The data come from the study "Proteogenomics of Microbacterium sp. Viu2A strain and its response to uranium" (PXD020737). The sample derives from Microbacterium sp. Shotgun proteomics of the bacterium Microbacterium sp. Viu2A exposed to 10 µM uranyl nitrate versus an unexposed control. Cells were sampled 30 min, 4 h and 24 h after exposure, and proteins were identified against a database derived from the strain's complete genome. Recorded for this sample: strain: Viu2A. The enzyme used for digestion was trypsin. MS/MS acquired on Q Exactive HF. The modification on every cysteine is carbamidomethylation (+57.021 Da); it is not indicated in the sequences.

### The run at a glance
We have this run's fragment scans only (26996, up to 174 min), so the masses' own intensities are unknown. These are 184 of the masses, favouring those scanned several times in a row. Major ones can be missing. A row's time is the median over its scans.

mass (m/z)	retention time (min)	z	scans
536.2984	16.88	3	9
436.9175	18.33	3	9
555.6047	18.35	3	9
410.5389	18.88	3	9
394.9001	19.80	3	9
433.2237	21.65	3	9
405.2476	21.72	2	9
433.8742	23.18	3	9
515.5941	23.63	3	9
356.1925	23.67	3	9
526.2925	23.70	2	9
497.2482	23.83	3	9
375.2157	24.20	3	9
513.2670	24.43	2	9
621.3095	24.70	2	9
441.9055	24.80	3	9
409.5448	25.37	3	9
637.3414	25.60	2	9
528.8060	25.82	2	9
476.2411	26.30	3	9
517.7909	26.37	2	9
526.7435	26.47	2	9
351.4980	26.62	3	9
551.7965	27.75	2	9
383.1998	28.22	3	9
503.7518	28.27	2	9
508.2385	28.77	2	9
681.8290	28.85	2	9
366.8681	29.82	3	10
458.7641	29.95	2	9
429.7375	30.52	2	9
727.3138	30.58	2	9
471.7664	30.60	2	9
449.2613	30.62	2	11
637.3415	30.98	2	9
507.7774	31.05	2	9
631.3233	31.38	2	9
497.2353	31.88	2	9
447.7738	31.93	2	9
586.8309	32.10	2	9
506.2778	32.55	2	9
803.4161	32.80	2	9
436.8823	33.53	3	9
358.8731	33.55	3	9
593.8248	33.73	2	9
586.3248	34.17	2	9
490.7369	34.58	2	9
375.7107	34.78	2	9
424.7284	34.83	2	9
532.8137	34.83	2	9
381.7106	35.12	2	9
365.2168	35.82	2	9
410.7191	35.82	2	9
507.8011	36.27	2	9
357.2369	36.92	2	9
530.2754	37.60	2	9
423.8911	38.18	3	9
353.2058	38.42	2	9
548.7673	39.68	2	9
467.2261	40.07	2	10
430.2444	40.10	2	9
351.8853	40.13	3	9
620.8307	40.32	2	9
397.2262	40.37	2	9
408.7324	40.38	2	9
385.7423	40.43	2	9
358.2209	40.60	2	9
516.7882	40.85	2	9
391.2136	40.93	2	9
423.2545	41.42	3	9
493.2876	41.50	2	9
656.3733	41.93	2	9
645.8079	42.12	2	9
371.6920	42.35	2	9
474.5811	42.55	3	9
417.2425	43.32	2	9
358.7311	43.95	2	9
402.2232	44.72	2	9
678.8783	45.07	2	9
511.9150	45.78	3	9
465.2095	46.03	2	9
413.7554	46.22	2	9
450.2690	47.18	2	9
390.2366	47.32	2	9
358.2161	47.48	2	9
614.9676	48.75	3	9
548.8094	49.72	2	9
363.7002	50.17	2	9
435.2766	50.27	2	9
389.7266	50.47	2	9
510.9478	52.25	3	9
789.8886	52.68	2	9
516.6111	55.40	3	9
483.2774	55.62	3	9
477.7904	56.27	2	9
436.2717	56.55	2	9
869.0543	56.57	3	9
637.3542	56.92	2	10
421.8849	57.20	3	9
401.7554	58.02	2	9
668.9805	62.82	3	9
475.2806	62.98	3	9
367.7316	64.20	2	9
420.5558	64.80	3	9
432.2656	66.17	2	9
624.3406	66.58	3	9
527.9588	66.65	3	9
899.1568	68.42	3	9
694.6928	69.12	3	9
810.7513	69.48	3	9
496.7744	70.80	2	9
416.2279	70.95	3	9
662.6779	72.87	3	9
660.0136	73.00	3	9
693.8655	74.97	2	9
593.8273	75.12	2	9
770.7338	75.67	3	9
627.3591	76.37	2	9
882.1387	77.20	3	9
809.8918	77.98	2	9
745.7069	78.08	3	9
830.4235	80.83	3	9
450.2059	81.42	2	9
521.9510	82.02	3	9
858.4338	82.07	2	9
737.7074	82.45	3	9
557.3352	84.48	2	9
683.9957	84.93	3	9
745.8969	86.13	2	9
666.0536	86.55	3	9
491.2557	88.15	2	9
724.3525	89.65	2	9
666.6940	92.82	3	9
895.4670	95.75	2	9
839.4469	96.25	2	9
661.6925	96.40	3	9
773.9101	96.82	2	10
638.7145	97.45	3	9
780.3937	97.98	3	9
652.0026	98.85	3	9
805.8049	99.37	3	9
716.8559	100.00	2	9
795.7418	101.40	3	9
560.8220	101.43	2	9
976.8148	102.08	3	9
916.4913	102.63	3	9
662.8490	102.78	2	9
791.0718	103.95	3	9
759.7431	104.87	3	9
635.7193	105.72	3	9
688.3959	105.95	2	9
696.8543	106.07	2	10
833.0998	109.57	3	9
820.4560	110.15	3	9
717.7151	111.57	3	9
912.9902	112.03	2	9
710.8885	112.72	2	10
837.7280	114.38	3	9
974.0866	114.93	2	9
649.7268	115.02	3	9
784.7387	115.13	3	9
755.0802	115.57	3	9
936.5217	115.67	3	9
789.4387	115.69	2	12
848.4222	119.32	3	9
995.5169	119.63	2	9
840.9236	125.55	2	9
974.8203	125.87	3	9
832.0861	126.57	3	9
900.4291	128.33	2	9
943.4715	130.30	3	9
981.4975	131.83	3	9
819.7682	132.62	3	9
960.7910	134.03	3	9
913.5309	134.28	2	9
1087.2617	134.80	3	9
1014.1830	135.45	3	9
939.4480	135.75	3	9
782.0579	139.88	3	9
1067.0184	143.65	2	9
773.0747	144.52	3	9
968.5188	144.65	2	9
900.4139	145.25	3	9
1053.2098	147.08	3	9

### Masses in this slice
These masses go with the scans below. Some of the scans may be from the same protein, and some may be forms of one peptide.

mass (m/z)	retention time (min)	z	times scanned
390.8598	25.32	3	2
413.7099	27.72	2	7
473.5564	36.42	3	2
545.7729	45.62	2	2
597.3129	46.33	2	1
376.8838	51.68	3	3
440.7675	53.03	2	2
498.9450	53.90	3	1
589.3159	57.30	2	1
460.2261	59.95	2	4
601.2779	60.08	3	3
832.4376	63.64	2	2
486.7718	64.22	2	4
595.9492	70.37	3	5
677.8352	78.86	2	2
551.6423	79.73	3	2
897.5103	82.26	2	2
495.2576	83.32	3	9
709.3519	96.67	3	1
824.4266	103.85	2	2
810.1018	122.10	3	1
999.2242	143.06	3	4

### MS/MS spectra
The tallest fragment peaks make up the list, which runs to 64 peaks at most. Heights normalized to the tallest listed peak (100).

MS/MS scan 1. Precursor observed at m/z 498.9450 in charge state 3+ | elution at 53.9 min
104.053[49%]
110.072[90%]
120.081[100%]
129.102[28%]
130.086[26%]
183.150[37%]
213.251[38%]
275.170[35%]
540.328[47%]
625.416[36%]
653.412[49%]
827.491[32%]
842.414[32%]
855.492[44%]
Leading candidate: VRNIGIMAHIDAGK [0.90]
Source protein: Elongation factor G (fusA, A0A4Y4B0X9, Microbacterium maritypicum)
Labelled peaks:
275.170 → y3+
842.414 → y8+
540.328 → b5+
653.412 → b6+
855.492 → b8+
129.102 → y1-H2O+
130.086 → y1-NH3+
625.416 → a6+
827.491 → a8+
104.053 → immonium M
110.072 → immonium H

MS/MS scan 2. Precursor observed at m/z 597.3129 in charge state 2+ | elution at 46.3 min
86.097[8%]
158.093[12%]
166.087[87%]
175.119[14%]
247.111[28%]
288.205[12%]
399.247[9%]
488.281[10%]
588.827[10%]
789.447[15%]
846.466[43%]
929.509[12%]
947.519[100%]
Leading candidate: VM[Oxidation]TGSTIAELR [0.99]
Source protein: Carbamoyl phosphate synthase large chain (carB, A0AAJ5VEA5, Microbacterium maritypicum)
Labelled peaks:
175.119 → y1+
288.205 → y2+
488.281 → y4+
789.447 → y7+
846.466 → y8+
947.519 → y9+
247.111 → b2+
158.093 → y1-NH3+
929.509 → y9-H2O+
86.097 → immonium L/I

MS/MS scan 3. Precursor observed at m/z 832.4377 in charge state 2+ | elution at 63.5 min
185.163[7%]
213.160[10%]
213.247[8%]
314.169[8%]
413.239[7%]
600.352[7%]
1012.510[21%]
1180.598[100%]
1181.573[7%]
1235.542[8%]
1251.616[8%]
Leading candidate: VLEAAPAPDAESLAPGR [0.90]
Source protein: Methionyl-tRNA formyltransferase (fmt, A0AAD3X869, Microbacterium maritypicum)
Labelled peaks:
600.352 → y6+
1012.510 → y10+
1180.598 → y12+
1251.616 → y13+
213.160 → b2+
413.239 → b4+
185.163 → a2+
314.169 → LEA internal

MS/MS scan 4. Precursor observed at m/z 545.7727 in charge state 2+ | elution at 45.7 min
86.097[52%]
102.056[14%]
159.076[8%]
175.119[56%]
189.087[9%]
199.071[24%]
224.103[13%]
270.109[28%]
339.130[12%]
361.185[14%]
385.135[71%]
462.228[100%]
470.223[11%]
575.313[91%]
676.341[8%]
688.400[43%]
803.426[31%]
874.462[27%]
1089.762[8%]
Leading candidate: ESADLLTADR [0.99]
Source protein: AAA family ATPase (F6W70_10435, A0AAD3X890, Microbacterium maritypicum)
Labelled peaks:
175.119 → y1+
361.185 → y3+
462.228 → y4+
575.313 → y5+
688.400 → y6+
803.426 → y7+
874.462 → y8+
199.071 → b2-H2O+
270.109 → b3-H2O+
385.135 → b4-H2O+
102.056 → a1+
189.087 → a2+
159.076 → SA internal
86.097 → immonium L/I

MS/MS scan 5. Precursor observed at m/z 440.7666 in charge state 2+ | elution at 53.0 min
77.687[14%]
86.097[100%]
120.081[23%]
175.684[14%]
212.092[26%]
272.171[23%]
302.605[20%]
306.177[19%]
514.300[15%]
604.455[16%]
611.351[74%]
Leading candidate: VGIPIEPR [0.90]
Source protein: ATP-dependent DNA helicase RecQ (PWF71_05060, A0AAJ5VD18, Microbacterium maritypicum)
Labelled peaks:
272.171 → y2+
514.300 → y4+
611.351 → y5+
306.177 → y5++
86.097 → immonium L/I

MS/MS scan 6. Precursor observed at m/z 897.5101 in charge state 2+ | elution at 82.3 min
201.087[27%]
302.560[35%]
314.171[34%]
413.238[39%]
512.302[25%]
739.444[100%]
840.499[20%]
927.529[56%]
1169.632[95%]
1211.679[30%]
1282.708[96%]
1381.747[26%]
Leading candidate: EAIVVLNQSTPGTPLVR [0.99]
Source protein: AAA family ATPase (F6W70_10435, A0AAD3X890, Microbacterium maritypicum)
Labelled peaks:
840.499 → y8+
927.529 → y9+
1169.632 → y11+
1282.708 → y12+
201.087 → b2+
314.171 → b3+
413.238 → b4+
512.302 → b5+
739.444 → b7+

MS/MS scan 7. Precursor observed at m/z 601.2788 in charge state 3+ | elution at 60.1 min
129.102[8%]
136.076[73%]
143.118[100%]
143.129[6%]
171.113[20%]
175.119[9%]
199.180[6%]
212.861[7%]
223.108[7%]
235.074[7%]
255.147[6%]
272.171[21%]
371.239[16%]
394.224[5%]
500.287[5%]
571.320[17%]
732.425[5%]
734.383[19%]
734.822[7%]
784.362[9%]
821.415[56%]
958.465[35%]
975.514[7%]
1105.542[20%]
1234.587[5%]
Leading candidate: AVYSM[Oxidation]EFHSYAEVPR [0.99]
Source protein: Elongation factor G (fusA, A0A4Y4B0X9, Microbacterium maritypicum)
Labelled peaks:
175.119 → y1+
272.171 → y2+
371.239 → y3+
500.287 → y4+
571.320 → y5+
734.383 → y6+
821.415 → y7+
958.465 → y8+
1105.542 → y9+
1234.587 → y10+
734.822 → y12++
171.113 → b2+
255.147 → y2-NH3+
143.118 → a2+
235.074 → SM[Oxidation] internal
136.076 → immonium Y

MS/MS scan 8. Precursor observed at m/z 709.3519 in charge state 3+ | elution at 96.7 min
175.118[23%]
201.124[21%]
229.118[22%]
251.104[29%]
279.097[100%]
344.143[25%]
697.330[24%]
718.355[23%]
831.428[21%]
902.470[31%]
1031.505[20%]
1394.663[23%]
Leading candidate: YDVELIGASFEAINKGEDR [0.90]
Source protein: Carbamoyl phosphate synthase large chain (carB, A0AAJ5VEA5, Microbacterium maritypicum)
Labelled peaks:
175.118 → y1+
718.355 → y6+
831.428 → y7+
902.470 → y8+
1031.505 → y9+
697.330 → y13++
279.097 → b2+
251.104 → a2+
201.124 → VE-CO internal
229.118 → VE internal
344.143 → DVE internal

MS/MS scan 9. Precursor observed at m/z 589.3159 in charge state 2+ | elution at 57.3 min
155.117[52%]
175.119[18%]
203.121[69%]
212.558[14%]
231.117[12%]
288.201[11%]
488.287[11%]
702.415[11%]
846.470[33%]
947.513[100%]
Relative to scan 2, this peptide measures about 15.99 Da lighter. The peaks in common include scan 2's y1+, y2+, y4+, y8+ and y9+. Shifted by that mass: scan 2's b2+ to 231.117.
Leading candidate: VMTGSTIAELR [0.99]
Source protein: Carbamoyl phosphate synthase large chain (carB, A0AAJ5VEA5, Microbacterium maritypicum)
Labelled peaks:
175.119 → y1+
288.201 → y2+
488.287 → y4+
702.415 → y6+
846.470 → y8+
947.513 → y9+
231.117 → b2+
203.121 → a2+

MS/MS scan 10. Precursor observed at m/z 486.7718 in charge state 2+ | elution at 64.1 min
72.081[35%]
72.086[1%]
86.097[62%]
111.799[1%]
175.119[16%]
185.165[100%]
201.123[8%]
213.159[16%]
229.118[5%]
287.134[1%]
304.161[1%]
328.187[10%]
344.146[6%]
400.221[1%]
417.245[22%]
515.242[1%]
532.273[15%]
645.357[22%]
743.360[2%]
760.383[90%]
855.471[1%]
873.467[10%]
Leading candidate: VIDIDLER [0.99]
Source protein: 30S ribosomal protein S1 (rpsA, A0ACD4B9M4, Microbacterium maritypicum)
Labelled peaks:
175.119 → y1+
304.161 → y2+
417.245 → y3+
532.273 → y4+
645.357 → y5+
760.383 → y6+
873.467 → y7+
213.159 → b2+
328.187 → b3+
287.134 → y2-NH3+
400.221 → y3-NH3+
515.242 → y4-NH3+
743.360 → y6-NH3+
185.165 → a2+
201.123 → ID-CO internal
229.118 → ID internal
344.146 → DID internal
72.081 → immonium V
86.097 → immonium L/I

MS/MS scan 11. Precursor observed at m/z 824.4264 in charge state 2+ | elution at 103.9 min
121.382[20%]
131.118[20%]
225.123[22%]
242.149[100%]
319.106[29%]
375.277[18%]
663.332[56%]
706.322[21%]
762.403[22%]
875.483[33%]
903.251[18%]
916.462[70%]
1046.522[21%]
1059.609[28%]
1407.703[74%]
Leading candidate: IQFTIEPLDLDSEK [0.60]; else anything else [0.40]
Source protein: Elongation factor G (fusA, A0A4Y4B0X9, Microbacterium maritypicum), if the peptide is right
Labelled peaks:
706.322 → y6+
916.462 → y8+
242.149 → b2+
225.123 → b2-NH3+
Probably co-isolated: CSAASLAILVGSVADSK, 2+, precursor 824.93. Ions: b3+ 319.106, y7+ 663.332, y8+ 762.403, y9+ 875.483, y11+ 1059.609

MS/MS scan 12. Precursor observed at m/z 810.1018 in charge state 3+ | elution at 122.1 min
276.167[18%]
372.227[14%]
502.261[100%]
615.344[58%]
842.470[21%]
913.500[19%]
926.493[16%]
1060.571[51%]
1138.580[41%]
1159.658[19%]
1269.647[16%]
Leading candidate: VPYDPQIAGGGTIVFANLLPETR [0.90]
Source protein: AAA family ATPase (F6W70_10435, A0AAD3X890, Microbacterium maritypicum)
Labelled peaks:
276.167 → y2+
502.261 → y4+
615.344 → y5+
842.470 → y7+
913.500 → y8+
1060.571 → y9+
1159.658 → y10+
1269.647 → b13+

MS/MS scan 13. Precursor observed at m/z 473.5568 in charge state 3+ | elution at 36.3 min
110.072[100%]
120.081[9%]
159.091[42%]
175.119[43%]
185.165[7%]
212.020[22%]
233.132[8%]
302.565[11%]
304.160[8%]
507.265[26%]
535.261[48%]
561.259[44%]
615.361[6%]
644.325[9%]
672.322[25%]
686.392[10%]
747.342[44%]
Leading candidate: RGSSFHWGAEER [0.90]
Source protein: Carbamoyl phosphate synthase large chain (carB, A0AAJ5VEA5, Microbacterium maritypicum)
Labelled peaks:
175.119 → y1+
304.160 → y2+
561.259 → y5+
747.342 → y6+
535.261 → b5+
672.322 → b6+
507.265 → a5+
644.325 → a6+
110.072 → immonium H
120.081 → immonium F
159.091 → immonium W

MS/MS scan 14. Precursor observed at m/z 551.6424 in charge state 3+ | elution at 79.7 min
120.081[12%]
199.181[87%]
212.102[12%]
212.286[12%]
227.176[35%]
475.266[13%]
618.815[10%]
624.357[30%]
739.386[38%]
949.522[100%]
Leading candidate: unknown

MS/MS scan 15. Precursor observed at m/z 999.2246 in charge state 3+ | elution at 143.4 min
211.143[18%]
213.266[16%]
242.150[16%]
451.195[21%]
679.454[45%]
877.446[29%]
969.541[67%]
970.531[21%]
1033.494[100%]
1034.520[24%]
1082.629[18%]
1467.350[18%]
Leading candidate: LGAKPLVIQLPIGAESDFIGVVDLVEM[Oxidation]R [0.60]; else anything else [0.40]
Source protein: Elongation factor G (fusA, A0A4Y4B0X9, Microbacterium maritypicum), if the peptide is right
Labelled peaks:
451.195 → y3+
877.446 → y7+
242.150 → b3+
679.454 → b7+
969.541 → y9-CH4SO+

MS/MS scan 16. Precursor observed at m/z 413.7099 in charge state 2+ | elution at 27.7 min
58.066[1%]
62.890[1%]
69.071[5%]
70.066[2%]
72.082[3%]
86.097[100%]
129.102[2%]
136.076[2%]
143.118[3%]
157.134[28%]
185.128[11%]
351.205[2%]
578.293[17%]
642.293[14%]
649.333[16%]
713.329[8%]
Leading candidate: IAGSM[Oxidation]GFK [0.90]
Source protein: Elongation factor G (fusA, A0A4Y4B0X9, Microbacterium maritypicum)
Labelled peaks:
351.205 → y3+
642.293 → y6+
713.329 → y7+
185.128 → b2+
129.102 → y1-H2O+
578.293 → y6-CH4SO+
649.333 → y7-CH4SO+
157.134 → a2+
86.097 → immonium L/I

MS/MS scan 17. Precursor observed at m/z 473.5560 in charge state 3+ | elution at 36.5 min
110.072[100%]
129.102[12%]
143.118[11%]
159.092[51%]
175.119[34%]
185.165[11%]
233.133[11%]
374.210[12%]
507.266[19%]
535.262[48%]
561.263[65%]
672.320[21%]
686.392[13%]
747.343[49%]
The same precursor as scan 13 and at about the same time. The peaks in common include that scan's b5+, b6+, y1+, y5+ and y6+.
Leading candidate: RGSSFHWGAEER [0.90]
Source protein: Carbamoyl phosphate synthase large chain (carB, A0AAJ5VEA5, Microbacterium maritypicum)
Labelled peaks:
175.119 → y1+
561.263 → y5+
747.343 → y6+
535.262 → b5+
672.320 → b6+
507.266 → a5+
110.072 → immonium H
159.092 → immonium W

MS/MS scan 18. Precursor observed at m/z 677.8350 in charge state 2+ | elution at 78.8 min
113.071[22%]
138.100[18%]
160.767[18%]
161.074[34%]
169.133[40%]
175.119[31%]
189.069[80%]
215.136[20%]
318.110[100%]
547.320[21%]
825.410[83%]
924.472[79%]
Leading candidate: GMEIVYDTASLR [0.99]
Source protein: Carbamoyl phosphate synthase large chain (carB, A0AAJ5VEA5, Microbacterium maritypicum)
Labelled peaks:
175.119 → y1+
547.320 → y5+
825.410 → y7+
924.472 → y8+
189.069 → b2+
318.110 → b3+
161.074 → a2+

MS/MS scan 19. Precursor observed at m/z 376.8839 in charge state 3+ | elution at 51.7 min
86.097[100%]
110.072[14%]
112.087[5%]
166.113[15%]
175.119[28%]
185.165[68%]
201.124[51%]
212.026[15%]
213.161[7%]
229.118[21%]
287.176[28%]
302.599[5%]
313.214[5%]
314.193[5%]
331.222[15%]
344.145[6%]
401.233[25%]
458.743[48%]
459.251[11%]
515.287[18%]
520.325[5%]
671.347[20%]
Leading candidate: VIDIDLERR [0.99]
Source protein: 30S ribosomal protein S1 (rpsA, A0ACD4B9M4, Microbacterium maritypicum)
Labelled peaks:
175.119 → y1+
331.222 → y2+
166.113 → y2++
287.176 → y4++
401.233 → y6++
458.743 → y7++
515.287 → y8++
213.161 → b2+
314.193 → y2-NH3+
671.347 → y5-NH3+
185.165 → a2+
201.124 → ID-CO internal
229.118 → ID internal
344.145 → DID internal
86.097 → immonium L/I
112.087 → immonium R-NH3

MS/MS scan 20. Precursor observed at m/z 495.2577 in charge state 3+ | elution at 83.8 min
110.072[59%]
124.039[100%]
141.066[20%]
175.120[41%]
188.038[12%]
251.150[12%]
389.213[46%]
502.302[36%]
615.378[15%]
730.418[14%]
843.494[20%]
Leading candidate: GM[Oxidation]GELHLDILVDR [0.99]
Source protein: Elongation factor G (fusA, A0A4Y4B0X9, Microbacterium maritypicum)
Labelled peaks:
175.120 → y1+
389.213 → y3+
502.302 → y4+
615.378 → y5+
730.418 → y6+
843.494 → y7+
141.066 → b2-CH4SO+
251.150 → LH internal
110.072 → immonium H

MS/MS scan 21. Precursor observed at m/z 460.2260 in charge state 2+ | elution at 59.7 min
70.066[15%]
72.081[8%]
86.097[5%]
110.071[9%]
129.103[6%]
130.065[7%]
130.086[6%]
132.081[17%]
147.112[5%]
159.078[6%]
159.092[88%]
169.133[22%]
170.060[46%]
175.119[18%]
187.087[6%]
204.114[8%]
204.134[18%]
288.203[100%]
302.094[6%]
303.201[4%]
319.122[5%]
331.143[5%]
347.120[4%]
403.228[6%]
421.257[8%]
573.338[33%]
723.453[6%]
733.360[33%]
Leading candidate: WCAVDLR [0.99]
Source protein: 2-isopropylmalate synthase (leuA, A0AAJ5VDW3, Microbacterium maritypicum)
Labelled peaks:
175.119 → y1+
288.203 → y2+
403.228 → y3+
573.338 → y5+
733.360 → y6+
347.120 → b2+
319.122 → a2+
331.143 → CAV internal
72.081 → immonium V
86.097 → immonium L/I
159.092 → immonium W

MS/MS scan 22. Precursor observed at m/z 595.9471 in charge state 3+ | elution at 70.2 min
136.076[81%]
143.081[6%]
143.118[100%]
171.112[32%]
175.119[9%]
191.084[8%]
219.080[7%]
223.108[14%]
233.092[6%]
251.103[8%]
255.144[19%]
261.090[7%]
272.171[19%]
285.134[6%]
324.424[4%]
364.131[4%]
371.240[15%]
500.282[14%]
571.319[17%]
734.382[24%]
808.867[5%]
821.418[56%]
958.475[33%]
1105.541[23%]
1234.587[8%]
Compared with scan 7, this peptide measures about 16.00 Da lighter. Shared peaks include scan 7's y3+, y4+, y5+, y6+, y7+, y8+, y9+ and y10+.
Leading candidate: AVYSMEFHSYAEVPR [0.99]
Source protein: Elongation factor G (fusA, A0A4Y4B0X9, Microbacterium maritypicum)
Labelled peaks:
175.119 → y1+
272.171 → y2+
371.240 → y3+
500.282 → y4+
571.319 → y5+
734.382 → y6+
821.418 → y7+
958.475 → y8+
1105.541 → y9+
1234.587 → y10+
171.112 → b2+
255.144 → y2-NH3+
143.118 → a2+
191.084 → SM-CO internal
219.080 → SM internal
223.108 → YS-CO internal
233.092 → YS-H2O internal
251.103 → YS internal
261.090 → ME internal
285.134 → FH internal
136.076 → immonium Y

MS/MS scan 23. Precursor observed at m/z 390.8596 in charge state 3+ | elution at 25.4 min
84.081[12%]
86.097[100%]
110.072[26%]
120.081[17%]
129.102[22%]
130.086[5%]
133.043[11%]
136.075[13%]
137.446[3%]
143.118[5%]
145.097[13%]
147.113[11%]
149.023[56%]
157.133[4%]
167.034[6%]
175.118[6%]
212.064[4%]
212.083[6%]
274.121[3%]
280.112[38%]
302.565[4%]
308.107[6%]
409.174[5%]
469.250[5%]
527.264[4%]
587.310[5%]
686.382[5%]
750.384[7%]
Leading candidate: ICFVNKM[Oxidation]DK [0.98]
Source protein: Elongation factor G (fusA, A0A4Y4B0X9, Microbacterium maritypicum)
Labelled peaks:
147.113 → y1+
409.174 → y3+
750.384 → y6+
274.121 → b2+
129.102 → y1-H2O+
130.086 → y1-NH3+
686.382 → y6-CH4SO+
84.081 → immonium K-NH3
86.097 → immonium L/I
120.081 → immonium F
133.043 → immonium C(cam)

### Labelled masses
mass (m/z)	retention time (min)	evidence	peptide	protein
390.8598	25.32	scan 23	ICFVNKM[Oxidation]DK	fusA
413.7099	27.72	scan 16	IAGSM[Oxidation]GFK	fusA
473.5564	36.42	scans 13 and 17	RGSSFHWGAEER	carB
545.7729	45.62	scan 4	ESADLLTADR	AAA family ATPase (A0AAD3X890)
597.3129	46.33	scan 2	VM[Oxidation]TGSTIAELR	carB
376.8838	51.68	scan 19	VIDIDLERR	rpsA
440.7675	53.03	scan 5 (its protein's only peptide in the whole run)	VGIPIEPR	ATP-dependent DNA helicase RecQ (A0AAJ5VD18) (rests on one peptide)
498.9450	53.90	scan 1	VRNIGIMAHIDAGK	fusA
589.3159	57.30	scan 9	VMTGSTIAELR	carB
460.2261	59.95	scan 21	WCAVDLR	leuA
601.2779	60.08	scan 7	AVYSM[Oxidation]EFHSYAEVPR	fusA
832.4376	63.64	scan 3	VLEAAPAPDAESLAPGR	fmt
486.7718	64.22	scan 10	VIDIDLER	rpsA
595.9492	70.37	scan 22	AVYSMEFHSYAEVPR	fusA
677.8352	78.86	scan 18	GMEIVYDTASLR	carB
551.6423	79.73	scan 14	unknown	-
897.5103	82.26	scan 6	EAIVVLNQSTPGTPLVR	AAA family ATPase (A0AAD3X890)
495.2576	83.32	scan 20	GM[Oxidation]GELHLDILVDR	fusA
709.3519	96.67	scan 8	YDVELIGASFEAINKGEDR	carB
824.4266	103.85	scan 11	IQFTIEPLDLDSEK (uncertain)	fusA, if the peptide is right
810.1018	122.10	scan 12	VPYDPQIAGGGTIVFANLLPETR	AAA family ATPase (A0AAD3X890)
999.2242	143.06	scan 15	LGAKPLVIQLPIGAESDFIGVVDLVEM[Oxidation]R (uncertain)	fusA, if the peptide is right

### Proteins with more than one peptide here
- Scans 1, 7, 16, 20, 22 and 23: 5 peptides of Elongation factor G (fusA, A0A4Y4B0X9, Microbacterium maritypicum). These scans cover residues 12-25, 133-141, 460-472, 594-601 and 677-691 of its 704 residues. Scans 11 and 15 may belong here too.
- Scans 2, 8, 9, 13, 17 and 18: 4 peptides of Carbamoyl phosphate synthase large chain (carB, A0AAJ5VEA5, Microbacterium maritypicum). These scans cover residues 111-129, 404-415, 721-732 and 868-878 of its 1095 residues.
- Scans 4, 6 and 12: 3 peptides of AAA family ATPase (F6W70_10435, A0AAD3X890, Microbacterium maritypicum). These scans cover residues 253-262, 490-506 and 524-546 of its 565 residues.
- Scans 10 and 19: 2 peptides of 30S ribosomal protein S1 (rpsA, A0ACD4B9M4, Microbacterium maritypicum). These scans cover residues 350-358 of its 484 residues.